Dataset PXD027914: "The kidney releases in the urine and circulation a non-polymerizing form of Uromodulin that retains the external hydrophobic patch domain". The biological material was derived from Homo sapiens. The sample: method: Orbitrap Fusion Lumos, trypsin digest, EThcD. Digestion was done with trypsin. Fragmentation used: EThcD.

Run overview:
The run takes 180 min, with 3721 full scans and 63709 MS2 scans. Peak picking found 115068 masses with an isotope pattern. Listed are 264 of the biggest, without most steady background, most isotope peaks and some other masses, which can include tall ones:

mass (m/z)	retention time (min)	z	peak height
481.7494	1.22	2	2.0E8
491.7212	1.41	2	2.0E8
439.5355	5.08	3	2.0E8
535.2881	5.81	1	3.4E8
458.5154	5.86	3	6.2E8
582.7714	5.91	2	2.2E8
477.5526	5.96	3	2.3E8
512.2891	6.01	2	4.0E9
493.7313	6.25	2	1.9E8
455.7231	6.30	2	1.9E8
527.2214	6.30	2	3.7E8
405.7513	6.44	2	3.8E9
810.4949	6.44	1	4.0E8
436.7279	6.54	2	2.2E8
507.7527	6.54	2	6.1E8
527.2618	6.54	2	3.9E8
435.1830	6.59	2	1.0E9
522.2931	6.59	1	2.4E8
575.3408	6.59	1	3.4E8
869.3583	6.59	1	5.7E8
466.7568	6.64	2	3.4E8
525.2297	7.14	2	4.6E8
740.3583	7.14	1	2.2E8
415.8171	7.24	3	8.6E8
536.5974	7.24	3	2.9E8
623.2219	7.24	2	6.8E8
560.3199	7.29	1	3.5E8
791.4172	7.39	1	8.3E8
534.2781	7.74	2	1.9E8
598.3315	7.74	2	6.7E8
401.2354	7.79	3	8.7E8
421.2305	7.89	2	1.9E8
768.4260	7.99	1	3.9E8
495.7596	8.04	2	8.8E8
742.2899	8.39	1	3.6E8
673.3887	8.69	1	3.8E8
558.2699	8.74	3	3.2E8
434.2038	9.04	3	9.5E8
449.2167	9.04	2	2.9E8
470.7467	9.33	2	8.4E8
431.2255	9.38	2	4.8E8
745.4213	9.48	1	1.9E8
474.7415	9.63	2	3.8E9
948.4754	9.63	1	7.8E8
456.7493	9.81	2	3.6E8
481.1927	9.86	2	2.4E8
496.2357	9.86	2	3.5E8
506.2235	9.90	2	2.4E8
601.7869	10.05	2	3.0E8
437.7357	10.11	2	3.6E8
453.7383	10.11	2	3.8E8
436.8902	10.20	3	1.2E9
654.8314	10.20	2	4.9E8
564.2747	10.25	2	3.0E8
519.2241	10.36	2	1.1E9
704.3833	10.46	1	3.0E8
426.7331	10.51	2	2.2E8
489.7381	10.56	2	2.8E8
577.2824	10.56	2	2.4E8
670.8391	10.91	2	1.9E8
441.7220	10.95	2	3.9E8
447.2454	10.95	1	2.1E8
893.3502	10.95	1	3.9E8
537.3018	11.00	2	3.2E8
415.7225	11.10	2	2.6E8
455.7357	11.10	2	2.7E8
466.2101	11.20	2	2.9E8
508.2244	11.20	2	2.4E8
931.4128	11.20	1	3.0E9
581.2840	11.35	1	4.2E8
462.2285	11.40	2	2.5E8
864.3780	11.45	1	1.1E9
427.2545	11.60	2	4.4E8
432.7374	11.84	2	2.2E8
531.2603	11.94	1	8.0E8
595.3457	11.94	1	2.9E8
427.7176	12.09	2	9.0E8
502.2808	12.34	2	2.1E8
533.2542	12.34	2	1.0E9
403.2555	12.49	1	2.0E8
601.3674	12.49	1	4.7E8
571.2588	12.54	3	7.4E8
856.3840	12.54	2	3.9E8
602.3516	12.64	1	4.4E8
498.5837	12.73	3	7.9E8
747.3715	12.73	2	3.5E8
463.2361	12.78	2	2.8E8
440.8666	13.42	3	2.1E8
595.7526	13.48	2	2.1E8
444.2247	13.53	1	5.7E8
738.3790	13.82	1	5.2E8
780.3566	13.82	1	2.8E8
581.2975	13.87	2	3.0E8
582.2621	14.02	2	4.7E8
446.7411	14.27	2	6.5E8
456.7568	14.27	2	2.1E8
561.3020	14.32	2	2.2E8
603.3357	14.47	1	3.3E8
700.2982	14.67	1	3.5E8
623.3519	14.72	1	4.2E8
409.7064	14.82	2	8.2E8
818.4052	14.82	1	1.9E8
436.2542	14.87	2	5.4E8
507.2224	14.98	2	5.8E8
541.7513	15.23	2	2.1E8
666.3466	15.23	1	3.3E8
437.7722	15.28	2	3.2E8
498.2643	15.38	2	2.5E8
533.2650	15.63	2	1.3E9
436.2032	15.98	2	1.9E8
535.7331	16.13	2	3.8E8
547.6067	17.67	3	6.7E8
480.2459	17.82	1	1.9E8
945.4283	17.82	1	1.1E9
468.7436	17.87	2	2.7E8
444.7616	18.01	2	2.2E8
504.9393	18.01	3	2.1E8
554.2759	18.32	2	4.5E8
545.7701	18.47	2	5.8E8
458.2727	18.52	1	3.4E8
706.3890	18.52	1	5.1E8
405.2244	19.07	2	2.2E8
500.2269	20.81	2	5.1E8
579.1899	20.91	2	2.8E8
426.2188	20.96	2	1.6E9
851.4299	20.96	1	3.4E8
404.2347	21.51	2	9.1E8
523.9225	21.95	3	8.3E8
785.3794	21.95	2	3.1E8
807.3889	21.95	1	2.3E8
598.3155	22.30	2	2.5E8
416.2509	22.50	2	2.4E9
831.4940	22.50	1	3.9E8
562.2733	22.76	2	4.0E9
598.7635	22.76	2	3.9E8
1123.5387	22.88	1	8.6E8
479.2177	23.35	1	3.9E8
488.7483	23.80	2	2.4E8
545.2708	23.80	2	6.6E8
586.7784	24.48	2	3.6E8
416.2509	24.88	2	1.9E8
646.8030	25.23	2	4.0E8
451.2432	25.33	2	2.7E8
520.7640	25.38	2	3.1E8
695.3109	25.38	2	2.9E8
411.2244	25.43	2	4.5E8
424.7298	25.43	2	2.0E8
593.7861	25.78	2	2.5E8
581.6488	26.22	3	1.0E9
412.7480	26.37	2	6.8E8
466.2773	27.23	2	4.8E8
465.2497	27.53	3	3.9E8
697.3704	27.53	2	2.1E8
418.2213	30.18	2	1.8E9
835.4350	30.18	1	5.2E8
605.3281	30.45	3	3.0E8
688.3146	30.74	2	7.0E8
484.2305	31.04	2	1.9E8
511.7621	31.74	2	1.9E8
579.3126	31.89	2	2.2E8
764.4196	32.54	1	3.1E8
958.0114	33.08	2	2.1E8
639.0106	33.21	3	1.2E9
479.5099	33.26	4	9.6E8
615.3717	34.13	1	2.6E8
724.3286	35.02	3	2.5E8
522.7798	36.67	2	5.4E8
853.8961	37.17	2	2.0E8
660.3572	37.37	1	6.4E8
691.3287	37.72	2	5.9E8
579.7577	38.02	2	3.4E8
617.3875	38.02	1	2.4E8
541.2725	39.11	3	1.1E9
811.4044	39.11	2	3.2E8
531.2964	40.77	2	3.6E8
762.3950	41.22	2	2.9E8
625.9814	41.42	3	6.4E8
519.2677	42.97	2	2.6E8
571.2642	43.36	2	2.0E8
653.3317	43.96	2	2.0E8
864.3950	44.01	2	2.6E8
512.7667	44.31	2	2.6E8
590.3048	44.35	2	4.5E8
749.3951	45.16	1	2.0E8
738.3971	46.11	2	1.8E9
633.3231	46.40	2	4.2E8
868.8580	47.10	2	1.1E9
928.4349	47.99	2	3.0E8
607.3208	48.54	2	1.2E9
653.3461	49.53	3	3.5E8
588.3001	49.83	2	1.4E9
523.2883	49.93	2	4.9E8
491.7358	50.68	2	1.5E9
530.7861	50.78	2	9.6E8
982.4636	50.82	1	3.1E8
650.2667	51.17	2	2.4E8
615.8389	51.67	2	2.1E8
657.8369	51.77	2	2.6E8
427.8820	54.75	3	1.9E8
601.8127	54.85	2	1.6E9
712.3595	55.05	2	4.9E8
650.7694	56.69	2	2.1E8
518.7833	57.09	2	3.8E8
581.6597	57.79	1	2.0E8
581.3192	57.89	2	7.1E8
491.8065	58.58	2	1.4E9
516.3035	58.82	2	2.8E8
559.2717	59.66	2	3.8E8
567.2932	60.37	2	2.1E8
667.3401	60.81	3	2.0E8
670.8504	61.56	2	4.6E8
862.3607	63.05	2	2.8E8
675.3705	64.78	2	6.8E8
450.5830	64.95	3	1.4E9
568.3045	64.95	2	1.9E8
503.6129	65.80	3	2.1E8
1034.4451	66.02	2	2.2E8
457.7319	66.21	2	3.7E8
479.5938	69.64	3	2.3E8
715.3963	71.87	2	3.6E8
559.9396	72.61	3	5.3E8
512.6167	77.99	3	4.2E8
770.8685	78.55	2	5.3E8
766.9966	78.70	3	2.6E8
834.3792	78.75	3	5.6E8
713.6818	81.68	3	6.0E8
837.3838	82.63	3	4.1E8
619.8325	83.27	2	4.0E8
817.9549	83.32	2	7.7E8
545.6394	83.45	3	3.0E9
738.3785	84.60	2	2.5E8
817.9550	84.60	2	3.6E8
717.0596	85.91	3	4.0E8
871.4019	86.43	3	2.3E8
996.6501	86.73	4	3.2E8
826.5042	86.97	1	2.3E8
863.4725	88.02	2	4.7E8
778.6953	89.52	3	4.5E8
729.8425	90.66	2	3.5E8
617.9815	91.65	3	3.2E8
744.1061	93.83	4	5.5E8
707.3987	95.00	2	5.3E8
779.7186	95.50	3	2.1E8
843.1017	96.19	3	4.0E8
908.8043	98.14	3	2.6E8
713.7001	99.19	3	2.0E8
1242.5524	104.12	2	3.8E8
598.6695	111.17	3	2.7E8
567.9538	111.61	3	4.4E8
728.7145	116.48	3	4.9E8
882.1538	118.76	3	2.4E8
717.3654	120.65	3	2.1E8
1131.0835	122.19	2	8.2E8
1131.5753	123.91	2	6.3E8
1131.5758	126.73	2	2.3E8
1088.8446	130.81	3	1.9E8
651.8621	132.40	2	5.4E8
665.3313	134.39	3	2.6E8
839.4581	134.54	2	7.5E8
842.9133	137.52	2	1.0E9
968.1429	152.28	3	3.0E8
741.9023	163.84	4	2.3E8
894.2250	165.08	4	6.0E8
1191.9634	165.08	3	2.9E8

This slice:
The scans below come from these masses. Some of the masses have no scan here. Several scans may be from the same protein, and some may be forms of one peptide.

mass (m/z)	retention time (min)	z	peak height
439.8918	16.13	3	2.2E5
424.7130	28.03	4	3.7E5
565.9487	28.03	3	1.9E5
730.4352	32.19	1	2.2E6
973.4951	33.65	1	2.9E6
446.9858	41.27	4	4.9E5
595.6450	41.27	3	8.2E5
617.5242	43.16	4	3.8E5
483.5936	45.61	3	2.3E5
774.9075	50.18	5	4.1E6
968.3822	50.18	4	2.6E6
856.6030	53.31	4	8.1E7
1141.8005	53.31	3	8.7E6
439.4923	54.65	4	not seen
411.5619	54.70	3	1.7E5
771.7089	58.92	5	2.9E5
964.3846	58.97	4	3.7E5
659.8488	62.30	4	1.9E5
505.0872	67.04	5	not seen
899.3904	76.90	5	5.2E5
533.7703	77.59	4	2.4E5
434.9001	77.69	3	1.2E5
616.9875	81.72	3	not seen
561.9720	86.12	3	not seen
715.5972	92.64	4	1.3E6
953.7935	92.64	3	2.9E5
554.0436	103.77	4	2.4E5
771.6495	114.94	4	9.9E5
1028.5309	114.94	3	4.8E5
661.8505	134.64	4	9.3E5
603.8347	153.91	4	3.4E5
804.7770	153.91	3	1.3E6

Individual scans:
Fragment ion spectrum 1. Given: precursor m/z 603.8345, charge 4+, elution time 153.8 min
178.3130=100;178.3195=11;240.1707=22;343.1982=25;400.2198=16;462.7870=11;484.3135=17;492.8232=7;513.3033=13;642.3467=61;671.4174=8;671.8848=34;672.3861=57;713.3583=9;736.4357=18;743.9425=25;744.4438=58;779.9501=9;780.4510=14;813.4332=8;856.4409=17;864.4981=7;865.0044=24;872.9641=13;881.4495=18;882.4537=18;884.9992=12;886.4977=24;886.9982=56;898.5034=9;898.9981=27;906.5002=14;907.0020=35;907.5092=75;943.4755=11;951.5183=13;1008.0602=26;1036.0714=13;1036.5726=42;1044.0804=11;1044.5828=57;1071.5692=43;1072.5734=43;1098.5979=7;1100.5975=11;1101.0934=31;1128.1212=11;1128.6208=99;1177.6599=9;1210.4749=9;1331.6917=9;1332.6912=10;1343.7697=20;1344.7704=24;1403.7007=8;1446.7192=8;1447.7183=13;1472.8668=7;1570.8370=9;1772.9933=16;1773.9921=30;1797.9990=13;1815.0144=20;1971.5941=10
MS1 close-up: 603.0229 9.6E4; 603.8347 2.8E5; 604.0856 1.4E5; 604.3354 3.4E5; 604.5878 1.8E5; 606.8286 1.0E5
Matches: {"VPEGLEDVSKYPDLIAELLRR": "confident"}
Source protein: Dipeptidase 1 (DPEP1, P16444)
Annotation:
m/z 642.3467: c6
m/z 1072.5734: c10 isotope
m/z 1071.5692: c10
m/z 671.8848: z11++
m/z 1773.9921: z15+H isotope
m/z 343.1982: c3
m/z 743.9425: y12++
m/z 886.4977: z15++
m/z 1344.7704: z11+H isotope
m/z 1343.7697: z11+H
m/z 856.4409: c8
m/z 484.3135: z8++
m/z 400.2198: c4
m/z 1772.9933: z15+H
m/z 1036.0714: z18++
m/z 1447.7183: c13 isotope
m/z 513.3033: c5
m/z 1100.5975: z19++
m/z 943.4755: c9
m/z 1128.1212: c20++
m/z 1044.0804: y18++
m/z 1332.6912: c12 isotope
m/z 1331.6917: c12
m/z 1446.7192: c13
m/z 671.4174: z5+H

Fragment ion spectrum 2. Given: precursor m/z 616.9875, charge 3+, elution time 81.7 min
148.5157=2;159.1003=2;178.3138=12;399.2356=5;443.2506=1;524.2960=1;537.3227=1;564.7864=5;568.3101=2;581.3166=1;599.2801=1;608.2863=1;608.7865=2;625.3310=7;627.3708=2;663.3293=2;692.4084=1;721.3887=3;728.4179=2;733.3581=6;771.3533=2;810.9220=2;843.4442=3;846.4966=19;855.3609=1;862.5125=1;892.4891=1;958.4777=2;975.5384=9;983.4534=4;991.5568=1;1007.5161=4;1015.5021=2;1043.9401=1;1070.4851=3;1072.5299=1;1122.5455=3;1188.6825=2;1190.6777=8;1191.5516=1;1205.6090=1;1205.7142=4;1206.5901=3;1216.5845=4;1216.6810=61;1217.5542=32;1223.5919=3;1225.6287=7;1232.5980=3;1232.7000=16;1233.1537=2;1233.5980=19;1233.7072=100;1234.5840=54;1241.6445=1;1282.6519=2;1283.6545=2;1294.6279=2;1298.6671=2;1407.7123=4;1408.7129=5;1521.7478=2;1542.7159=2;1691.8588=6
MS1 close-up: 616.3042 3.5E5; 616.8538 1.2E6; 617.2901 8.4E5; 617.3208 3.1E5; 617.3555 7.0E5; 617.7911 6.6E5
Matches: {"VEPPQGIPGDDTALNGIR": "confident"}
Source protein: Vitelline membrane outer layer protein 1 homolog (VMO1, Q7Z5L0)
Annotation:
m/z 625.3310: c6
m/z 1225.6287: z12
m/z 1691.8588: c17
m/z 564.7864: y11++
m/z 1408.7129: y14-H2O
m/z 1407.7123: c14
m/z 1007.5161: c10
m/z 843.4442: z8
m/z 1122.5455: c11
m/z 1223.5919: c12
m/z 721.3887: b7
m/z 1521.7478: c15
m/z 627.3708: z6
m/z 728.4179: z7
m/z 159.1003: z1
m/z 810.9220: y16++
m/z 568.3101: c5
m/z 1283.6545: z13+H
m/z 1015.5021: z10
m/z 1282.6519: z13
m/z 1298.6671: y13
m/z 1294.6279: c13
m/z 958.4777: z9
m/z 892.4891: c9
m/z 1241.6445: y12
m/z 443.2506: z4

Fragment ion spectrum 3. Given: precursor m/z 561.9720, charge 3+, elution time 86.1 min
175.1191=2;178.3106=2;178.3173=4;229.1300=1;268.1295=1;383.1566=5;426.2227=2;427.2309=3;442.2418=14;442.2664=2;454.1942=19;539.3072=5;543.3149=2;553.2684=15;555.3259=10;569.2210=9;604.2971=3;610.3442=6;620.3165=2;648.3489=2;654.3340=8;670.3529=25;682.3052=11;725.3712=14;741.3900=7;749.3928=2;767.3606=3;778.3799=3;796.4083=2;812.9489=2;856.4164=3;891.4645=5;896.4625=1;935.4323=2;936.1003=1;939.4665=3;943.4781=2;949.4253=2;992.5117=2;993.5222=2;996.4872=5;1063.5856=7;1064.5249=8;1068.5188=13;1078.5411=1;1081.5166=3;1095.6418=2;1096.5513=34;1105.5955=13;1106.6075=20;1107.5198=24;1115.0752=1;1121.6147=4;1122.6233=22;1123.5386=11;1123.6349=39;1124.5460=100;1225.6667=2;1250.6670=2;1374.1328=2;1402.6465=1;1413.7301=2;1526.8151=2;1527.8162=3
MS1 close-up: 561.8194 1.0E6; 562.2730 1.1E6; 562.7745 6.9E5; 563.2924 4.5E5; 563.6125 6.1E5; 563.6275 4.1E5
Matches: {"GLLC(+57.02)DPNRLPPYLR": "probable"}
Source protein: Melanotransferrin (MELTF, P08582)
Annotation:
m/z 555.3259: z9++
m/z 1527.8162: c13 isotope
m/z 1526.8151: c13
m/z 1413.7301: c12
m/z 175.1191: y1
m/z 749.3928: z12++
m/z 1225.6667: z10+H
m/z 943.4781: c8
m/z 1250.6670: c11

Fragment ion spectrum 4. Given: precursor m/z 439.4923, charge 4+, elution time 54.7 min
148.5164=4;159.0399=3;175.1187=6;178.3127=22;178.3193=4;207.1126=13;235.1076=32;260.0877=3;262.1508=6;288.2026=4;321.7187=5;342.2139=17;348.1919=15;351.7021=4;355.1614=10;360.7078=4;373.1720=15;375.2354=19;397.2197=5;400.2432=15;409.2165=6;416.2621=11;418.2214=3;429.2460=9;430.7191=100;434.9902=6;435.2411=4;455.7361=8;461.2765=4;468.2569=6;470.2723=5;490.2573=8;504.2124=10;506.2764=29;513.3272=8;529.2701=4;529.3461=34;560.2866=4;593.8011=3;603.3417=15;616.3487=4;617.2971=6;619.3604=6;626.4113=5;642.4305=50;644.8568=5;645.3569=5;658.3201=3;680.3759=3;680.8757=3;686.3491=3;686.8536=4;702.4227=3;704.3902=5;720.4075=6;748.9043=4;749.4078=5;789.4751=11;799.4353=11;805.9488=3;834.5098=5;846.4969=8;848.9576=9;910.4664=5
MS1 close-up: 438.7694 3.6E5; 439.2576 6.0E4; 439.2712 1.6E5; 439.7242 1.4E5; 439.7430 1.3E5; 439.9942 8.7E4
Matches: {"ELHAHAPHFQVSLLR": "probable"}
Source protein: Mucin-20 (MUC20, Q8N307)
Annotation:
m/z 799.4353: c14++
m/z 455.7361: c8++
m/z 846.4969: z7
m/z 175.1187: y1
m/z 434.9902: p-H2O++++
m/z 468.2569: c4
m/z 910.4664: c8
m/z 645.3569: z11++ isotope
m/z 749.4078: z13++ isotope
m/z 644.8568: z11++
m/z 397.2197: c3
m/z 288.2026: y2
m/z 529.2701: c9++
m/z 435.2411: p-H2O++++ isotope
m/z 686.8536: c12++ isotope
m/z 748.9043: z13++
m/z 680.8757: z12++ isotope
m/z 686.3491: c12++
m/z 680.3759: z12++

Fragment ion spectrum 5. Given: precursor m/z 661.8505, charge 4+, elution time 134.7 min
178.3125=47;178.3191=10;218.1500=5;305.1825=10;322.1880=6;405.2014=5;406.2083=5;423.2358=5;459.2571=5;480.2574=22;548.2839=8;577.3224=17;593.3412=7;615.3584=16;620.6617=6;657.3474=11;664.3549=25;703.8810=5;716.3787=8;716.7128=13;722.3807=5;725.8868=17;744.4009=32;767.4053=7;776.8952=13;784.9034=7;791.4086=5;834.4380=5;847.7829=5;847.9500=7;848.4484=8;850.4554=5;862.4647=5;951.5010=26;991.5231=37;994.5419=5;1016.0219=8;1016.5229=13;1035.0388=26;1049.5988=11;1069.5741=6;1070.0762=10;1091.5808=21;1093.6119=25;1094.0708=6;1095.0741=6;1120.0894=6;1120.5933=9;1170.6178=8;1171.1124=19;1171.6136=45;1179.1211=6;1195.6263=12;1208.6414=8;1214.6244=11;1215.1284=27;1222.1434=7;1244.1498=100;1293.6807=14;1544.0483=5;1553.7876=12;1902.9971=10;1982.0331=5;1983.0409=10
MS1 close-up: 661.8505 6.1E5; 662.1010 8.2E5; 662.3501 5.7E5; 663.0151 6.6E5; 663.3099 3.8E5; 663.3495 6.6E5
Matches: {"SLSGPREHIVDLEMLTVSSIGTFR": "confident"}
Source protein: EGF-containing fibulin-like extracellular matrix protein 1 (EFEMP1, Q12805)
Annotation:
m/z 1244.1498: c23++
m/z 1171.6136: z21++ isotope
m/z 991.5231: c18++
m/z 744.4009: c7
m/z 1215.1284: z22++ isotope
m/z 1035.0388: c19++
m/z 951.5010: z9
m/z 1093.6119: c10
m/z 664.3549: z6
m/z 480.2574: y4
m/z 1091.5808: c20++
m/z 1171.1124: z21++
m/z 577.3224: z5
m/z 725.8868: c13++
m/z 615.3584: c6
m/z 776.8952: z14++
m/z 1016.5229: z18++ isotope
m/z 1553.7876: z14+H
m/z 1195.6263: z11
m/z 1214.6244: z22++
m/z 657.3474: p-H2O++++
m/z 1983.0409: c18 isotope
m/z 1902.9971: z17+H
m/z 305.1825: c3
m/z 1120.5933: c21++ isotope
m/z 1170.6178: c22++
m/z 1016.0219: z18++
m/z 1208.6414: c11
m/z 848.4484: c15++ isotope
m/z 767.4053: y7
m/z 784.9034: y14++
m/z 593.3412: y5
m/z 847.9500: c15++
m/z 1179.1211: y21++
m/z 1094.0708: z19++
m/z 1120.0894: c21++
m/z 322.1880: y2
m/z 722.3807: b20+++
m/z 1982.0331: c18
m/z 406.2083: y3-NH3
m/z 459.2571: c5
m/z 791.4086: c14++
m/z 218.1500: c2
m/z 834.4380: y15++
m/z 994.5419: c9
m/z 850.4554: z8
m/z 423.2358: y3
m/z 847.7829: z23+++

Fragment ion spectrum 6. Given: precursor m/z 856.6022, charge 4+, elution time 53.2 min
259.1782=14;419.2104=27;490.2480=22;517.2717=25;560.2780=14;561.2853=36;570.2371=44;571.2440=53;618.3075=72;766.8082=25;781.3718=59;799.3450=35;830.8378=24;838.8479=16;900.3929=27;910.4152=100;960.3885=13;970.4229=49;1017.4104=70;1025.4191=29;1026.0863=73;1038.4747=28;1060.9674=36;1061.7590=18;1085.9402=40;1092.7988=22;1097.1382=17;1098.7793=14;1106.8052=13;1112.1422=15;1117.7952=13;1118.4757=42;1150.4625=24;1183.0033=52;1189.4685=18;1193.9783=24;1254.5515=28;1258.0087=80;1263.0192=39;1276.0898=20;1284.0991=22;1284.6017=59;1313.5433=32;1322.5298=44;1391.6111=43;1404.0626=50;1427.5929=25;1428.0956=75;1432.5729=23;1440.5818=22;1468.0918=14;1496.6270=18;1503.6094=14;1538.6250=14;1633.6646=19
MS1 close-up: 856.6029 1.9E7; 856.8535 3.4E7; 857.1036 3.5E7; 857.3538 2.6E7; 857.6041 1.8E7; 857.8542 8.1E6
Matches: {"IQC(+57.02)AAGYEQSEHNVC(+57.02)QDIDEC(+57.02)TAGTHNC(+57.02)R": "confident"}
Source protein: EGF-containing fibulin-like extracellular matrix protein 1 (EFEMP1, Q12805)
Annotation:
m/z 910.4152: c8
m/z 1258.0087: z21++
m/z 1428.0956: c25++
m/z 618.3075: c6
m/z 1017.4104: z17++
m/z 781.3718: c7
m/z 571.2440: z4+H
m/z 1183.0033: c20++
m/z 1404.0626: z23++
m/z 1322.5298: z22++
m/z 570.2371: z4
m/z 1391.6111: c12
m/z 1118.4757: c19++
m/z 1085.9402: z18++
m/z 1263.0192: c21++
m/z 1060.9674: c18++
m/z 561.2853: c5
m/z 799.3450: z7
m/z 1313.5433: c22++
m/z 1025.4191: y17++
m/z 1038.4747: c9
m/z 1254.5515: c11
m/z 419.2104: c3
m/z 900.3929: z8
m/z 766.8082: z13++
m/z 1150.4625: z19++
m/z 830.8378: z14++
m/z 1193.9783: z20++
m/z 1432.5729: z24++
m/z 1440.5818: y24++
m/z 490.2480: c4
m/z 1633.6646: c28++
m/z 1189.4685: z10
m/z 1496.6270: c26++
m/z 838.8479: y14++
m/z 1468.0918: z25++
m/z 560.2780: c5-H
m/z 1098.7793: z28+++
m/z 1503.6094: z26++
m/z 259.1782: c2
m/z 960.3885: z16++

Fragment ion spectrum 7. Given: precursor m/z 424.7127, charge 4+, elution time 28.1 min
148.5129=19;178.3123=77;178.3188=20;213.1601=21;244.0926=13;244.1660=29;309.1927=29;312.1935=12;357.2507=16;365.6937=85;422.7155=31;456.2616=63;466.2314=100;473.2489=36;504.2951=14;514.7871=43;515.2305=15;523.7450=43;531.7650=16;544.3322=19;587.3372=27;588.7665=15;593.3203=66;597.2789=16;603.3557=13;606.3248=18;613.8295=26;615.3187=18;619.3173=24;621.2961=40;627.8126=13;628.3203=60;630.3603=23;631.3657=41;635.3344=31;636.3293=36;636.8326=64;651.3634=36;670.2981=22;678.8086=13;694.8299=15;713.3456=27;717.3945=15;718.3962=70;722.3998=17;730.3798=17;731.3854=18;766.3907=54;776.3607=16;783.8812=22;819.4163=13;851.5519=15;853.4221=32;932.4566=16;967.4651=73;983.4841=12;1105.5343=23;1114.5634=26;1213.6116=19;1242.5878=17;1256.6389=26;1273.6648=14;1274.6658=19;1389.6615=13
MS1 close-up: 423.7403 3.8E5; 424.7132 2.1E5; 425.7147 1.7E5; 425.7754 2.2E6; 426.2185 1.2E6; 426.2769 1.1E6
Matches: {"KYFHHNSDFYIPK": "confident"}
Source protein: Low affinity immunoglobulin gamma Fc region receptor III-A (FCGR3A, P08637)
Annotation:
m/z 466.2314: c7++
m/z 365.6937: c5++
m/z 967.4651: z8
m/z 593.3203: c4
m/z 456.2616: c3
m/z 766.3907: z6
m/z 523.7450: c8++
m/z 621.2961: z10++
m/z 651.3634: z5
m/z 853.4221: z7
m/z 422.7155: c6++
m/z 244.1660: y2
m/z 309.1927: c2
m/z 1105.5343: z9+H
m/z 783.8812: c12++
m/z 670.2981: b10++
m/z 1242.5878: z10+H
m/z 730.3798: c5
m/z 597.2789: c9++
m/z 776.3607: z12++
m/z 357.2507: y3
m/z 588.7665: b9++
m/z 515.2305: b8++
m/z 694.8299: z11++
m/z 504.2951: z4
m/z 1389.6615: z11+H
m/z 678.8086: c10++
m/z 983.4841: y8

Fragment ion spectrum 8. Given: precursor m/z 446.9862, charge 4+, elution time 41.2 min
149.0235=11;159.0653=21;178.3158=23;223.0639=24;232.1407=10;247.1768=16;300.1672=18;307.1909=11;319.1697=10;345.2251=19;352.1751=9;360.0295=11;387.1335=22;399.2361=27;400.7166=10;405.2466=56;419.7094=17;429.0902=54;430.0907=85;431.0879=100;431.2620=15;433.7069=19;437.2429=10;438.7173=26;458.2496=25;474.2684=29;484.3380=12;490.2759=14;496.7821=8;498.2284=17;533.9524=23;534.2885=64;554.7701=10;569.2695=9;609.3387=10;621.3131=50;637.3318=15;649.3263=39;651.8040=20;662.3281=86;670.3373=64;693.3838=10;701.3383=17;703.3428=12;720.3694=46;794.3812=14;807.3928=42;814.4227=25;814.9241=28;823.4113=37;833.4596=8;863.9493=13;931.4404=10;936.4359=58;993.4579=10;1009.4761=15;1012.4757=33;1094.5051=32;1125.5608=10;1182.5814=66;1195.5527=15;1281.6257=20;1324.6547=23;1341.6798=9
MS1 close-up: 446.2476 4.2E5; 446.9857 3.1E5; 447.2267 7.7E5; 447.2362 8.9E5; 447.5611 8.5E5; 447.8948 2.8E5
Matches: {"ANPGDPQPHFSHVILR": "probable"}
Source protein: von Willebrand factor A domain-containing protein 7 (VWA7, Q9Y334)
Annotation:
m/z 814.9241: c15++ isotope
m/z 814.4227: c15++
m/z 533.9524: y14+++
m/z 651.8040: c12++
m/z 300.1672: c3
m/z 701.3383: c13++
m/z 794.3812: c8
m/z 484.3380: z4
m/z 931.4404: c9
m/z 400.7166: y14++++
m/z 609.3387: z10++
m/z 569.2695: c6
m/z 496.7821: z8++

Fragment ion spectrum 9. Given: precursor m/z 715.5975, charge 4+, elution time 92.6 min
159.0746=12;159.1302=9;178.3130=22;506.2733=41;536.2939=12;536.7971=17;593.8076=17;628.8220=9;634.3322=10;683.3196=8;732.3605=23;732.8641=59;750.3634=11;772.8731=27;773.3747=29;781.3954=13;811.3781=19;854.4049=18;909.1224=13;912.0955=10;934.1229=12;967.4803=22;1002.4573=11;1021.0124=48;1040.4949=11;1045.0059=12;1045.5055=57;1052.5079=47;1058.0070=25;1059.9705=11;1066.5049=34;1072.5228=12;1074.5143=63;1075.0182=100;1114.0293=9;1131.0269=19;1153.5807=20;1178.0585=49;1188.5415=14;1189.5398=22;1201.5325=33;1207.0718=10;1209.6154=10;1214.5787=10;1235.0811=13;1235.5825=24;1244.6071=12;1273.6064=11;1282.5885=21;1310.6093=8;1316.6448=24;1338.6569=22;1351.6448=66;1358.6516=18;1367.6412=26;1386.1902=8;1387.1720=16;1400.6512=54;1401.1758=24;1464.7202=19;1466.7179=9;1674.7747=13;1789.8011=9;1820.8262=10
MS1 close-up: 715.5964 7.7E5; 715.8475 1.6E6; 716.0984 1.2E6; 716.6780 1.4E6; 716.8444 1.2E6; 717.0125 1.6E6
Matches: {"AGFVGGQFWSVYTPC(+57.02)DTQNKDAVRR": "confident"}
Source protein: Dipeptidase 1 (DPEP1, P16444)
Annotation:
m/z 1351.6448: c24++
m/z 1178.0585: z19++
m/z 506.2733: c6
m/z 773.3747: z13++ isotope
m/z 772.8731: z13++
m/z 1235.5825: z21++ isotope
m/z 1316.6448: c12
m/z 967.4803: c9
m/z 1282.5885: b12-NH3
m/z 1153.5807: c11
m/z 1131.0269: c20++
m/z 854.4049: z14++
m/z 593.8076: z10++
m/z 536.7971: z9++ isotope
m/z 1188.5415: c21++
m/z 781.3954: c8
m/z 1674.7747: c15
m/z 1235.0811: z21++
m/z 536.2939: z9++
m/z 1040.4949: z17++
m/z 634.3322: c7
m/z 1214.5787: y20++
m/z 1789.8011: c16
m/z 1114.0293: z18++

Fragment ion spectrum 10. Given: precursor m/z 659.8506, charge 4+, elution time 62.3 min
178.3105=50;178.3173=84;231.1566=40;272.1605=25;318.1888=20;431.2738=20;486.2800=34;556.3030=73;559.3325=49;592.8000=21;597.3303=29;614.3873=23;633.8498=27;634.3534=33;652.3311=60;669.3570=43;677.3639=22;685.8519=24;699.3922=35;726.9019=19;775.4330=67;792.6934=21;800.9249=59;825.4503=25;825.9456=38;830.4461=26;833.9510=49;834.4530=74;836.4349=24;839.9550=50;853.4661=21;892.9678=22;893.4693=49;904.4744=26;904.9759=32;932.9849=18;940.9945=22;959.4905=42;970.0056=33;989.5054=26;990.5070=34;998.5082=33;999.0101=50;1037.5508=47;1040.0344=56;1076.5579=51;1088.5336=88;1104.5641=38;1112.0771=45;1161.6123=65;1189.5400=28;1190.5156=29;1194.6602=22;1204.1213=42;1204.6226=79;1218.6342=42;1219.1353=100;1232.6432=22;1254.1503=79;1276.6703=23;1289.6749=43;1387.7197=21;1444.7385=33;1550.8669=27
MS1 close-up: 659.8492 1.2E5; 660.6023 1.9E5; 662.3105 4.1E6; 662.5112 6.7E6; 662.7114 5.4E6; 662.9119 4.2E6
Matches: {"RGSIQVDGEELVSGRSPGPNVAVNAK": "confident"}
Source protein: Basement membrane-specific heparan sulfate proteoglycan core protein (HSPG2, P98160)
Annotation:
m/z 1219.1353: c24++ isotope
m/z 1088.5336: c10
m/z 1204.6226: z24++ isotope
m/z 1254.1503: c25++
m/z 775.4330: z16++
m/z 1161.6123: c23++
m/z 800.9249: c15++
m/z 1040.0344: z21++
m/z 1076.5579: c21++
m/z 839.9550: z17++
m/z 999.0101: y20++ isotope
m/z 559.3325: c5
m/z 1037.5508: z11
m/z 1112.0771: y22++
m/z 669.3570: z14++
m/z 1204.1213: z24++
m/z 1218.6342: c24++
m/z 959.4905: c9
m/z 231.1566: c2
m/z 699.3922: z7
m/z 990.5070: z20++
m/z 486.2800: z5
m/z 970.0056: c19++
m/z 1444.7385: c14
m/z 634.3534: y13++ isotope
m/z 998.5082: y20++
m/z 904.9759: z18++ isotope
m/z 597.3303: z12++
m/z 633.8498: y13++
m/z 1550.8669: z16+H
m/z 989.5054: y20-H2O++
m/z 830.4461: c8
m/z 904.4744: z18++
m/z 685.8519: b13++
m/z 836.4349: c25+++
m/z 1232.6432: z25++
m/z 1194.6602: z12+H
m/z 677.3639: y14++
m/z 892.9678: c17++
m/z 940.9945: y19++
m/z 592.8000: b11++
m/z 1387.7197: c13
m/z 853.4661: z9
m/z 318.1888: c3
m/z 431.2738: c4
m/z 726.9019: y15++
m/z 932.9849: z19++

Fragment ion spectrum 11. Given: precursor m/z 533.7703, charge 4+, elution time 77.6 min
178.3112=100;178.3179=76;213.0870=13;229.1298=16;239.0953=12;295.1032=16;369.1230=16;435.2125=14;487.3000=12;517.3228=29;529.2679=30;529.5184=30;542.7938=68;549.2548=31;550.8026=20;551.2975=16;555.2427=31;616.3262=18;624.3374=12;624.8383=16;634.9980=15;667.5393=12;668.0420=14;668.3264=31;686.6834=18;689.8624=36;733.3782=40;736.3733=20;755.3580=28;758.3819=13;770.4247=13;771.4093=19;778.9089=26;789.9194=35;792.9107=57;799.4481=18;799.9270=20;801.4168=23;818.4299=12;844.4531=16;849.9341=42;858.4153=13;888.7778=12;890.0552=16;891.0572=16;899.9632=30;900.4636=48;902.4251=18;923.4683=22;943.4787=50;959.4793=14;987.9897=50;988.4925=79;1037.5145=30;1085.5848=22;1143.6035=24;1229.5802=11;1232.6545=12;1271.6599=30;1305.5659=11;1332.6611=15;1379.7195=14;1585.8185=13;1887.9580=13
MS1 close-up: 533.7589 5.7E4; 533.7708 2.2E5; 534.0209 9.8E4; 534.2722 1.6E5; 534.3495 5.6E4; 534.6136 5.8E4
Matches: {"ETSYGLSFFKPRPGNFER": "confident"}
Source protein: Sorting and assembly machinery component 50 homolog (SAMM50, Q9Y512)
Annotation:
m/z 988.4925: c17++ isotope
m/z 542.7938: z9++
m/z 792.9107: c14++
m/z 987.9897: c17++
m/z 943.4787: z16++
m/z 900.4636: z15++ isotope
m/z 849.9341: c15++
m/z 733.3782: z12++
m/z 689.8624: z11++
m/z 789.9194: z13++
m/z 668.3264: c6
m/z 549.2548: z4
m/z 555.2427: c5
m/z 529.5184: p-NH3++++
m/z 899.9632: z15++
m/z 529.2679: p-H2O++++
m/z 755.3580: c7
m/z 1085.5848: z9+H
m/z 923.4683: c16++
m/z 550.8026: y9++
m/z 616.3262: z10++
m/z 902.4251: c8
m/z 624.8383: y10++ isotope
m/z 551.2975: y14+++
m/z 435.2125: z3
m/z 1379.7195: z11+H
m/z 858.4153: y7-NH3
m/z 213.0870: b2-H2O
m/z 1232.6545: z10+H
m/z 624.3374: y10++
m/z 818.4299: z14++

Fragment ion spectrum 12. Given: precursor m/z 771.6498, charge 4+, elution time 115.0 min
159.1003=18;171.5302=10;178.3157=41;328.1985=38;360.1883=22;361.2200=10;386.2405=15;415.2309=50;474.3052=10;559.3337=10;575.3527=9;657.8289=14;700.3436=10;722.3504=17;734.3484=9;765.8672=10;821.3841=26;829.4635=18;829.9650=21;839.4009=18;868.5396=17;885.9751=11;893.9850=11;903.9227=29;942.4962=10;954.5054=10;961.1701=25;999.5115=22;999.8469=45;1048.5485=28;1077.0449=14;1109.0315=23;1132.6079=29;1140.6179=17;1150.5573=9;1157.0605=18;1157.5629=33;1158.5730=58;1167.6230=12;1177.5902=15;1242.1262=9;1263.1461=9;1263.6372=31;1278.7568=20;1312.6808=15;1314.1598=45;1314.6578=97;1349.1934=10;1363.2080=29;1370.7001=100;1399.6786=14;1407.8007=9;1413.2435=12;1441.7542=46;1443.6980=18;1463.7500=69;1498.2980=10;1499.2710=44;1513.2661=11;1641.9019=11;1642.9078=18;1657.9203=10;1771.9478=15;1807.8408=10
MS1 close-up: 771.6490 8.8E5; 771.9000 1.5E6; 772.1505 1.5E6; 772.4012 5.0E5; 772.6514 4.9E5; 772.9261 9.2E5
Matches: {"ADGVTVTC(+57.02)KVEHESFEEPALIPVTLSVR": "confident"}
Source protein: Nectin-2 (NECTIN2, Q92692)
Annotation:
m/z 1370.7001: c25++
m/z 1314.6578: c12
m/z 1463.7500: c27++
m/z 999.8469: z27+++ isotope
m/z 1314.1598: c24++
m/z 1157.5629: b21++ isotope
m/z 1263.6372: c23++
m/z 1363.2080: z24++
m/z 903.9227: c16++
m/z 1132.6079: z20++
m/z 1048.5485: c10
m/z 821.3841: c8
m/z 961.1701: z26+++
m/z 1109.0315: c20++
m/z 360.1883: c4
m/z 999.5115: z27+++
m/z 829.9650: y15++ isotope
m/z 1278.7568: z12
m/z 1443.6980: c13
m/z 1157.0605: b21++
m/z 829.4635: y15++
m/z 159.1003: z1
m/z 839.4009: c15++
m/z 1642.9078: z15+H
m/z 868.5396: z8
m/z 722.3504: c13++
m/z 1140.6179: y20++
m/z 1771.9478: z16+H
m/z 1177.5902: c11
m/z 1312.6808: z23++
m/z 386.2405: y7++
m/z 657.8289: c12++
m/z 893.9850: y16++
m/z 1641.9019: z15
m/z 885.9751: z16++
m/z 474.3052: y4
m/z 954.5054: z17++
m/z 559.3337: z5
m/z 765.8672: c14++
m/z 361.2200: y3
m/z 1657.9203: y15
m/z 1263.1461: z22++
m/z 1407.8007: z13
m/z 575.3527: y5

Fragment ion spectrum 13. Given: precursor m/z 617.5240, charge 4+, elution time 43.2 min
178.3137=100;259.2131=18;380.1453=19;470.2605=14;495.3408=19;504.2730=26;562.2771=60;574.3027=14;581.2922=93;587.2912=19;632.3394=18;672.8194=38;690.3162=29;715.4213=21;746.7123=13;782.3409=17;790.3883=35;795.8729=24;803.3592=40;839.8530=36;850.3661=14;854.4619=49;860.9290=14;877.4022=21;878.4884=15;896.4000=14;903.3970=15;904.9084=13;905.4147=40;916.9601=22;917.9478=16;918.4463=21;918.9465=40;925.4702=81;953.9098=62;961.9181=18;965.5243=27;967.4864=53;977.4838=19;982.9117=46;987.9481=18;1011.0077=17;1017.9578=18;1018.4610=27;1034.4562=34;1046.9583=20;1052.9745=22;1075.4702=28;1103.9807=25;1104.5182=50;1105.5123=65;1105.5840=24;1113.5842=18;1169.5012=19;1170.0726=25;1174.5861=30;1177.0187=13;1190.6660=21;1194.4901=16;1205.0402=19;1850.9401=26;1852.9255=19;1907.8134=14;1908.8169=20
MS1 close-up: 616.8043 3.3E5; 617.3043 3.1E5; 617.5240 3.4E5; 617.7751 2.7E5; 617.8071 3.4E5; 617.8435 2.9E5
Matches: {"QQC(+57.02)KDIDEC(+57.02)DIVPDAC(+57.02)KGGMK": "confident"}
Source protein: EGF-containing fibulin-like extracellular matrix protein 1 (EFEMP1, Q12805)
Annotation:
m/z 953.9098: z17++
m/z 562.2771: c4
m/z 982.9117: c16++
m/z 905.4147: c7
m/z 839.8530: z15++
m/z 790.3883: c6
m/z 1034.4562: c8
m/z 1075.4702: c18++
m/z 1018.4610: z18++ isotope
m/z 504.2730: z5
m/z 1103.9807: c19++
m/z 1908.8169: z17+H isotope
m/z 1046.9583: c17++
m/z 1169.5012: c20++
m/z 961.9181: y17++
m/z 1017.9578: z18++
m/z 782.3409: z14++
m/z 1194.4901: c9
m/z 1907.8134: z17+H
m/z 896.4000: z16++
m/z 850.3661: z8

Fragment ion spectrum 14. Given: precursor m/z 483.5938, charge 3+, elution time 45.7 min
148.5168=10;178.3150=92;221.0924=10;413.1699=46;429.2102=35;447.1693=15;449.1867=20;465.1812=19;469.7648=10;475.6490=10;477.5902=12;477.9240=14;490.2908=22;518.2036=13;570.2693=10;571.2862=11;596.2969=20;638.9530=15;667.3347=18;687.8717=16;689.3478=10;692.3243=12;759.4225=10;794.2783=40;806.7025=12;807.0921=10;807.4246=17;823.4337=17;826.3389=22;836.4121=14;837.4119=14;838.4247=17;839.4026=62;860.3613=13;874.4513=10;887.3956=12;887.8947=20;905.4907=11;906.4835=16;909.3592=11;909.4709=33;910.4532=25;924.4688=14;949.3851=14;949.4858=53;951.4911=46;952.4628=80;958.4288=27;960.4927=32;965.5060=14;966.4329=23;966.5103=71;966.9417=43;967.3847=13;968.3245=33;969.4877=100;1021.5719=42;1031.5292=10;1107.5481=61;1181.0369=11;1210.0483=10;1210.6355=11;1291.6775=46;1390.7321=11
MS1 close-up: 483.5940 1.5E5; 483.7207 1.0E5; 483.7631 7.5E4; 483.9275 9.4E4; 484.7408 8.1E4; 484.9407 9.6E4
Matches: {"EANPVPPTHAFLR": "confident"}
Source protein: von Willebrand factor A domain-containing protein 7 (VWA7, Q9Y334)
Annotation:
m/z 1291.6775: c12
m/z 1021.5719: z9
m/z 429.2102: c4
m/z 960.4927: c9
m/z 490.2908: z4
m/z 823.4337: c8
m/z 477.9240: p-H2O+++ isotope
m/z 477.5902: p-H2O+++
m/z 469.7648: y8++
m/z 1031.5292: c10

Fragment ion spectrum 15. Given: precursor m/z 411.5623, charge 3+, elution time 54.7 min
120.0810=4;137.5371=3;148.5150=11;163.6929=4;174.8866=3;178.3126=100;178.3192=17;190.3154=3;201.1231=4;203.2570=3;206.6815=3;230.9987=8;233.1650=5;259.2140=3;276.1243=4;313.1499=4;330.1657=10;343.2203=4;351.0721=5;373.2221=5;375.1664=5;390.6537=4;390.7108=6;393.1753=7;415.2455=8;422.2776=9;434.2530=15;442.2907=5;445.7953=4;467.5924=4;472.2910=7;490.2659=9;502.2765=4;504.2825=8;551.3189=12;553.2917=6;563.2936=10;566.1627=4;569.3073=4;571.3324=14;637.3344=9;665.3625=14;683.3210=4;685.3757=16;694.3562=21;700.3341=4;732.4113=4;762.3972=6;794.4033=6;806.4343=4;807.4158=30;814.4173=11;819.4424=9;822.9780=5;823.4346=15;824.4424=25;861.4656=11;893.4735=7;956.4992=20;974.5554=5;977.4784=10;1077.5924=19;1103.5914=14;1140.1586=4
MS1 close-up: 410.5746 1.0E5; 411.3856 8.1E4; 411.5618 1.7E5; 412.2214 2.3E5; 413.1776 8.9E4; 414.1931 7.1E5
Matches: {"LFHSLM(+15.99)VLEK": "confident"}
Source protein: Alpha-mannosidase 2 (MAN2A1, Q16706)
Annotation:
m/z 956.4992: z8
m/z 1103.5914: c9
m/z 861.4656: c7
m/z 819.4424: z7
m/z 415.2455: c3
m/z 472.2910: z4
m/z 762.3972: c6
m/z 974.5554: c8
m/z 233.1650: a2
m/z 373.2221: z3
m/z 732.4113: z6
m/z 502.2765: c4
m/z 120.0810: imm. F

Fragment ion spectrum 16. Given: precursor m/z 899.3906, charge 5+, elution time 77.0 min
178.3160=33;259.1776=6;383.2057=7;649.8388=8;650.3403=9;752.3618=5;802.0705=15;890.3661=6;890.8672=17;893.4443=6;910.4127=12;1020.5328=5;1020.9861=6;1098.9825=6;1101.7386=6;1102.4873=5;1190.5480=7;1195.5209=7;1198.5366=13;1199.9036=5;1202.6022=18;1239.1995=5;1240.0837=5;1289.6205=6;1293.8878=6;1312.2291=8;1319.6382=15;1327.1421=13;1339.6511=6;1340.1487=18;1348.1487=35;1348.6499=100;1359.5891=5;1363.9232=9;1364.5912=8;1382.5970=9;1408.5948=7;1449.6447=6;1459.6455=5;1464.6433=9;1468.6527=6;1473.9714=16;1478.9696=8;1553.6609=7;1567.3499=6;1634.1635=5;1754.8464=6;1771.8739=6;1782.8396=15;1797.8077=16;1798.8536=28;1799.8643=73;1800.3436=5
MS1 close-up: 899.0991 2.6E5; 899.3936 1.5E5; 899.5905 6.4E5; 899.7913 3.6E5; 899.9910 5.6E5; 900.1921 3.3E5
Matches: {"IQC(+57.02)AAGYEQSEHNVC(+57.02)QDIDEC(+57.02)TAGTHNC(+57.02)RADQVC(+57.02)INLR": "possible"}
Source protein: EGF-containing fibulin-like extracellular matrix protein 1 (EFEMP1, Q12805), if the peptide is right
Annotation:
m/z 1798.8536: z15+H
m/z 1797.8077: z15
m/z 910.4127: c8
m/z 1364.5912: b35+++
m/z 1195.5209: y20++
m/z 1553.6609: c27++
m/z 259.1776: c2

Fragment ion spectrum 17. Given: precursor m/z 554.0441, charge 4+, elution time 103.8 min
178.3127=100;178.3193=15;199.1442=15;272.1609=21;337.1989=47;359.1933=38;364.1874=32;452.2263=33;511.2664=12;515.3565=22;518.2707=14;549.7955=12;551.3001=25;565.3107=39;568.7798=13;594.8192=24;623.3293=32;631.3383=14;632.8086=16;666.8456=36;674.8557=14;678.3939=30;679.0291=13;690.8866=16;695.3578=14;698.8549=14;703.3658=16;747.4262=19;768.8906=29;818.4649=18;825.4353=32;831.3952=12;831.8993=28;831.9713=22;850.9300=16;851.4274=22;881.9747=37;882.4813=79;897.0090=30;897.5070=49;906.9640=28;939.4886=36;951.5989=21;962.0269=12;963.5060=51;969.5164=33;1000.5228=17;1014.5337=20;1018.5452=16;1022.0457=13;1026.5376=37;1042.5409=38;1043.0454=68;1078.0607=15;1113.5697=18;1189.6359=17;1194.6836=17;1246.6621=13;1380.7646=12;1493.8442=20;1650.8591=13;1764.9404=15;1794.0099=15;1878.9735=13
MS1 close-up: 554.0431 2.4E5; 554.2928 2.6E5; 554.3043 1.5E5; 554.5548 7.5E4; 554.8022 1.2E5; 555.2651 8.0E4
Matches: {"YRDLLFGSGSWPRPYLTGK": "confident"}
Source protein: Beta-hexosaminidase subunit alpha (HEXA, P06865)
Annotation:
m/z 882.4813: c7
m/z 1043.0454: c18++ isotope
m/z 963.5060: c16++
m/z 337.1989: c2
m/z 565.3107: c4
m/z 1042.5409: c18++
m/z 881.9747: z16++
m/z 1026.5376: c9
m/z 666.8456: z12++
m/z 939.4886: z17++
m/z 452.2263: c3
m/z 969.5164: c8
m/z 623.3293: z11++
m/z 825.4353: c14++
m/z 768.8906: z14++
m/z 906.9640: c15++
m/z 551.3001: z9++
m/z 594.8192: z10++
m/z 272.1609: internal-LTG
m/z 1113.5697: c10
m/z 818.4649: z7
m/z 1189.6359: z10+H
m/z 632.8086: b11-H2O++
m/z 703.3658: y13++
m/z 695.3578: z13++
m/z 518.2707: y14+++
m/z 631.3383: y11++
m/z 698.8549: c12++
m/z 674.8557: y12++
m/z 1650.8591: z15+H
m/z 1878.9735: z17+H
m/z 1246.6621: z11+H

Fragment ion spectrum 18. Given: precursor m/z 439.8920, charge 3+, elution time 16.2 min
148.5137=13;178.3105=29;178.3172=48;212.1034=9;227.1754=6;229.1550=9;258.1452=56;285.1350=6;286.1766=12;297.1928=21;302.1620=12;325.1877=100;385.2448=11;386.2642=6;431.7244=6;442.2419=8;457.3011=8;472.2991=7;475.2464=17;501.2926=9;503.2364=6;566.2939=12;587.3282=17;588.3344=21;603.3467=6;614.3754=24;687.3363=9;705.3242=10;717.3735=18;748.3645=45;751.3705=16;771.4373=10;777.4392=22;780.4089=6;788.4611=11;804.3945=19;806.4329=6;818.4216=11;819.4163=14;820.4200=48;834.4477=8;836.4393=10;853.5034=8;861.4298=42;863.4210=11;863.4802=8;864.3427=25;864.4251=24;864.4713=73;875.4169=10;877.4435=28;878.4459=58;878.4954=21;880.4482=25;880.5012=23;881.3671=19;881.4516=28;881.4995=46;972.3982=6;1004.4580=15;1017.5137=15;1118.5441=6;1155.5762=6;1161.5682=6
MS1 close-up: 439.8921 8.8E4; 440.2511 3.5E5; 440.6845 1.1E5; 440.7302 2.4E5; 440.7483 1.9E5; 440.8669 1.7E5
Matches: {"FHHTFSTEIAK": "unlikely"}
Source protein: Protein disulfide-isomerase A4 (PDIA4, P13667), if the peptide is right
Annotation:
m/z 880.4482: z8
m/z 1017.5137: z9
m/z 1004.4580: c8
m/z 302.1620: c2
m/z 875.4169: c7
m/z 687.3363: c5
m/z 1155.5762: z10+H
m/z 285.1350: b2

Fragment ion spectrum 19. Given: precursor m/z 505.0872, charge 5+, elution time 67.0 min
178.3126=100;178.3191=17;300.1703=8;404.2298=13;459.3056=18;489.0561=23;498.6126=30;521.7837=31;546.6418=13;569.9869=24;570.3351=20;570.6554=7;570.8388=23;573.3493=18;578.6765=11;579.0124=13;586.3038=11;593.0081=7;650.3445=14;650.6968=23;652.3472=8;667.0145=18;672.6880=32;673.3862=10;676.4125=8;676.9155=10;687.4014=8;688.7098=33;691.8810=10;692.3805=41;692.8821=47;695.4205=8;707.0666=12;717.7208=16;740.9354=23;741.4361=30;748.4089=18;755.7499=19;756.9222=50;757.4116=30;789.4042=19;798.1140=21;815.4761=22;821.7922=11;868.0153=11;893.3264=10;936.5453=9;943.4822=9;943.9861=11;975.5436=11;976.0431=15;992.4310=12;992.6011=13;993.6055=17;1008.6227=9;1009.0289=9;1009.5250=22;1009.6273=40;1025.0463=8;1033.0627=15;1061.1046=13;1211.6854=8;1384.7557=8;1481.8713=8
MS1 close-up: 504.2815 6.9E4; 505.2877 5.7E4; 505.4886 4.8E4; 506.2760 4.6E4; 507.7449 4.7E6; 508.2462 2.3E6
Matches: {"LWSTFHRPELVRPALENSLKK": "confident"}
Source protein: Aldo-keto reductase family 1 member C3 (AKR1C3, P42330)
Annotation:
m/z 692.8821: c11++ isotope
m/z 692.3805: c11++
m/z 688.7098: c17+++
m/z 521.7837: c8++
m/z 741.4361: z13++ isotope
m/z 569.9869: c14+++
m/z 740.9354: z13++
m/z 650.6968: c16+++
m/z 570.8388: z10++ isotope
m/z 815.4761: z7
m/z 798.1140: c20+++
m/z 570.3351: z10++
m/z 789.4042: c6
m/z 459.3056: z4
m/z 573.3493: z5
m/z 717.7208: c18+++
m/z 976.0431: c16++ isotope
m/z 404.2298: c3
m/z 579.0124: z15+++ isotope
m/z 707.0666: z18+++
m/z 578.6765: z15+++
m/z 586.3038: c9++
m/z 975.5436: c16++
m/z 673.3862: z17+++
m/z 676.9155: z12++ isotope
m/z 300.1703: b2
m/z 1481.8713: z13+H
m/z 652.3472: c5
m/z 676.4125: z12++

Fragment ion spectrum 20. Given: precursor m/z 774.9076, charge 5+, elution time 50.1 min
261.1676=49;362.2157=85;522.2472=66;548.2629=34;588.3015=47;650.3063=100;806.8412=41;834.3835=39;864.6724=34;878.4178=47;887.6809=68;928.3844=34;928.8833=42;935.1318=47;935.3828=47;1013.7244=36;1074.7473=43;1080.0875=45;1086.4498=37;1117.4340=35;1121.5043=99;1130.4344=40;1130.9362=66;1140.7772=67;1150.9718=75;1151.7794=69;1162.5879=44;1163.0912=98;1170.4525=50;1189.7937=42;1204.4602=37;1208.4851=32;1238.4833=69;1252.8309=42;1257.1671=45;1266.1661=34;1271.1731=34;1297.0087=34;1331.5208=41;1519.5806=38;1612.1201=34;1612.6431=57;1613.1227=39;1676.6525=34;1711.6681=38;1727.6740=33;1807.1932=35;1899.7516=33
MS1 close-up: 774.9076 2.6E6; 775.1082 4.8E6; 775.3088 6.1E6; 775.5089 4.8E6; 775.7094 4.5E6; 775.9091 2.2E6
Matches: {"SRTC(+57.02)QDINEC(+57.02)ETTNEC(+57.02)REDEM(+15.99)C(+57.02)WNYHGGFR": "confident"}
Source protein: EGF-containing fibulin-like extracellular matrix protein 1 (EFEMP1, Q12805)
Annotation:
m/z 650.3063: c5
m/z 1121.5043: c9
m/z 362.2157: c3
m/z 1150.9718: c18++
m/z 1238.4833: c29+++
m/z 1130.9362: z17++ isotope
m/z 522.2472: c4
m/z 1170.4525: c27+++
m/z 261.1676: c2
m/z 878.4178: c7
m/z 1080.0875: y25+++
m/z 1074.7473: z25+++
m/z 928.8833: z14++
m/z 806.8412: c13++
m/z 1130.4344: z17++
m/z 834.3835: z7
m/z 1519.5806: c23++
m/z 1086.4498: c17++
m/z 1204.4602: z28+++
m/z 1117.4340: z26+++
m/z 928.3844: c15++
m/z 1208.4851: c19++

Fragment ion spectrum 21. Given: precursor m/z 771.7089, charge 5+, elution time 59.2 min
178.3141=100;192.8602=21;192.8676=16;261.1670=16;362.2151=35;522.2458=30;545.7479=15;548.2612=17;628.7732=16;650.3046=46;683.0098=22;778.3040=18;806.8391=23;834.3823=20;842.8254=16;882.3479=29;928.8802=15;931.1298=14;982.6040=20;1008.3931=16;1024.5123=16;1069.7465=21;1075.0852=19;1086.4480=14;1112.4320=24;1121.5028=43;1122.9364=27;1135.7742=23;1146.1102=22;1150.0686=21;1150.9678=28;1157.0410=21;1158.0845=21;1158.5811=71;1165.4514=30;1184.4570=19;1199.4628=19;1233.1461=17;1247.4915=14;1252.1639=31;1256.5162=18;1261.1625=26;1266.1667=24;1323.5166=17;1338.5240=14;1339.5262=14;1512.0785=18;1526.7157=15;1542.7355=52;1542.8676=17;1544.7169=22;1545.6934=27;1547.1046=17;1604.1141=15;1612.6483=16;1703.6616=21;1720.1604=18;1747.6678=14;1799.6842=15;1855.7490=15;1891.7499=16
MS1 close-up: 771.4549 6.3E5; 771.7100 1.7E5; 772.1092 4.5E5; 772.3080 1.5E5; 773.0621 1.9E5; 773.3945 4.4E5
Compared with scan 20, this peptide measures about 15.99 Da lighter. Recurring here: that scan's c3, c4, c5, c9, c13++, c17++, c18++ and z7. Moved by the same mass, divided by the ion's charge: scan 20's c29+++ to 1233.1461.
Matches: {"SRTC(+57.02)QDINEC(+57.02)ETTNEC(+57.02)REDEMC(+57.02)WNYHGGFR": "confident"}
Source protein: EGF-containing fibulin-like extracellular matrix protein 1 (EFEMP1, Q12805)
Annotation:
m/z 650.3046: c5
m/z 1121.5028: c9
m/z 362.2151: c3
m/z 522.2458: c4
m/z 1165.4514: z27+++
m/z 1150.9678: c18++
m/z 806.8391: c13++
m/z 1146.1102: c26+++
m/z 834.3823: z7
m/z 778.3040: z12++
m/z 1233.1461: c29+++
m/z 842.8254: z13++
m/z 261.1670: c2
m/z 1008.3931: c16++
m/z 928.8802: y14++
m/z 1855.7490: c15
m/z 1247.4915: b10-NH3
m/z 1086.4480: c17++
m/z 1747.6678: z27++
m/z 1338.5240: c21++

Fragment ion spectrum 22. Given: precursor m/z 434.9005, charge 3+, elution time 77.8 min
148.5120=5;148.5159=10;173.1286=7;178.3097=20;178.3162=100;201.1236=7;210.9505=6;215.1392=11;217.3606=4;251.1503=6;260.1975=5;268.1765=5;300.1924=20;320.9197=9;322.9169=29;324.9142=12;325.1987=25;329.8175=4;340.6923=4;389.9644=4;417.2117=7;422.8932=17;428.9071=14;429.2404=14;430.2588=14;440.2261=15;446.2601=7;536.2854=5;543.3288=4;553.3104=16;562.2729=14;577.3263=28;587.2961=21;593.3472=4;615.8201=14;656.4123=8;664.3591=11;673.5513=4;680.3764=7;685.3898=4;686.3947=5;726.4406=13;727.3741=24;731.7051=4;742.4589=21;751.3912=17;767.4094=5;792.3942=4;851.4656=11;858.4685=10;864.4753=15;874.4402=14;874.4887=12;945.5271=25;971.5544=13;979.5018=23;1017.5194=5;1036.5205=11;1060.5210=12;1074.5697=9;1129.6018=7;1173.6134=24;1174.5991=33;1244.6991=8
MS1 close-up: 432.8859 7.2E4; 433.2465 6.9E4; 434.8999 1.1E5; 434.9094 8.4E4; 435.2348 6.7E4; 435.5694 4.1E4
Matches: {"IHGDISSFWIK": "confident"}
Source protein: von Willebrand factor A domain-containing protein 7 (VWA7, Q9Y334)
Annotation:
m/z 577.3263: z4
m/z 325.1987: c3
m/z 1173.6134: c10
m/z 727.3741: c7
m/z 979.5018: z8
m/z 751.3912: z6
m/z 553.3104: c5
m/z 864.4753: z7
m/z 440.2261: c4
m/z 874.4402: c8
m/z 430.2588: z3
m/z 1060.5210: c9
m/z 664.3591: z5
m/z 1036.5205: z9
m/z 680.3764: y5
m/z 251.1503: b2
m/z 268.1765: c2
m/z 536.2854: b5
m/z 767.4094: y6
m/z 260.1975: y2
m/z 340.6923: y5++
m/z 593.3472: y4

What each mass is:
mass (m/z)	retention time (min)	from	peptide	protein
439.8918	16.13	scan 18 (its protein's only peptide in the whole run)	FHHTFSTEIAK (only a guess)	PDIA4, if the peptide is right (rests on one peptide)
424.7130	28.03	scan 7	KYFHHNSDFYIPK	FCGR3A
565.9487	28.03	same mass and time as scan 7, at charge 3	KYFHHNSDFYIPK	FCGR3A
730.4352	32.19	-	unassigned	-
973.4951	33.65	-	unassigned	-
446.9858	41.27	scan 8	ANPGDPQPHFSHVILR	VWA7
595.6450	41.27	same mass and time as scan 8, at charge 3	ANPGDPQPHFSHVILR	VWA7
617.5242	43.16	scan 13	QQC(+57.02)KDIDEC(+57.02)DIVPDAC(+57.02)KGGMK	EFEMP1
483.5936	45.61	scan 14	EANPVPPTHAFLR	VWA7
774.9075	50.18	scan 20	SRTC(+57.02)QDINEC(+57.02)ETTNEC(+57.02)REDEM(+15.99)C(+57.02)WNYHGGFR	EFEMP1
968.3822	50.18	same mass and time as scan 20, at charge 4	SRTC(+57.02)QDINEC(+57.02)ETTNEC(+57.02)REDEM(+15.99)C(+57.02)WNYHGGFR	EFEMP1
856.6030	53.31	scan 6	IQC(+57.02)AAGYEQSEHNVC(+57.02)QDIDEC(+57.02)TAGTHNC(+57.02)R	EFEMP1
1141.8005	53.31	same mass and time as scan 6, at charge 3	IQC(+57.02)AAGYEQSEHNVC(+57.02)QDIDEC(+57.02)TAGTHNC(+57.02)R	EFEMP1
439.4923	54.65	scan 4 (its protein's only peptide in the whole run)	ELHAHAPHFQVSLLR	MUC20 (rests on one peptide)
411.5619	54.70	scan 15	LFHSLM(+15.99)VLEK	MAN2A1
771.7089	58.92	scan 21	SRTC(+57.02)QDINEC(+57.02)ETTNEC(+57.02)REDEMC(+57.02)WNYHGGFR	EFEMP1
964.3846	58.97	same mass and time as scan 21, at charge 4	SRTC(+57.02)QDINEC(+57.02)ETTNEC(+57.02)REDEMC(+57.02)WNYHGGFR	EFEMP1
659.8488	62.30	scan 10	RGSIQVDGEELVSGRSPGPNVAVNAK	HSPG2
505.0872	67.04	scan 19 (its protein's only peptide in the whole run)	LWSTFHRPELVRPALENSLKK	AKR1C3 (rests on one peptide)
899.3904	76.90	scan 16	IQC(+57.02)AAGYEQSEHNVC(+57.02)QDIDEC(+57.02)TAGTHNC(+57.02)RADQVC(+57.02)INLR (uncertain)	EFEMP1, if the peptide is right
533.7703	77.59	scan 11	ETSYGLSFFKPRPGNFER	SAMM50
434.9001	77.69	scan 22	IHGDISSFWIK	VWA7
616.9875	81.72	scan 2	VEPPQGIPGDDTALNGIR	VMO1
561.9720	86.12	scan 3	GLLC(+57.02)DPNRLPPYLR	MELTF
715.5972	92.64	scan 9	AGFVGGQFWSVYTPC(+57.02)DTQNKDAVRR	DPEP1
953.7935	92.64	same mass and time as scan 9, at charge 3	AGFVGGQFWSVYTPC(+57.02)DTQNKDAVRR	DPEP1
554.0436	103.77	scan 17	YRDLLFGSGSWPRPYLTGK	HEXA
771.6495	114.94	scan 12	ADGVTVTC(+57.02)KVEHESFEEPALIPVTLSVR	NECTIN2
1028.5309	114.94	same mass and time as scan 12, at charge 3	ADGVTVTC(+57.02)KVEHESFEEPALIPVTLSVR	NECTIN2
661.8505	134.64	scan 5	SLSGPREHIVDLEMLTVSSIGTFR	EFEMP1
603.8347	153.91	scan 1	VPEGLEDVSKYPDLIAELLRR	DPEP1
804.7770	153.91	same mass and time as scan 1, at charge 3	VPEGLEDVSKYPDLIAELLRR	DPEP1

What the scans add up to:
- Scans 1 and 9: 2 peptides of Dipeptidase 1 (DPEP1, P16444). These scans cover residues 73-97 and 311-331 of its 411 residues.
- Scans 5, 6, 13, 20 and 21: 4 peptides of EGF-containing fibulin-like extracellular matrix protein 1 (EFEMP1, Q12805). These scans cover residues 40-60, 157-185, 329-358 and 454-477 of its 493 residues. Scan 16 may belong here too.
- Scans 8, 14 and 22: 3 peptides of von Willebrand factor A domain-containing protein 7 (VWA7, Q9Y334). These scans cover residues 532-542, 644-659 and 812-824 of its 891 residues.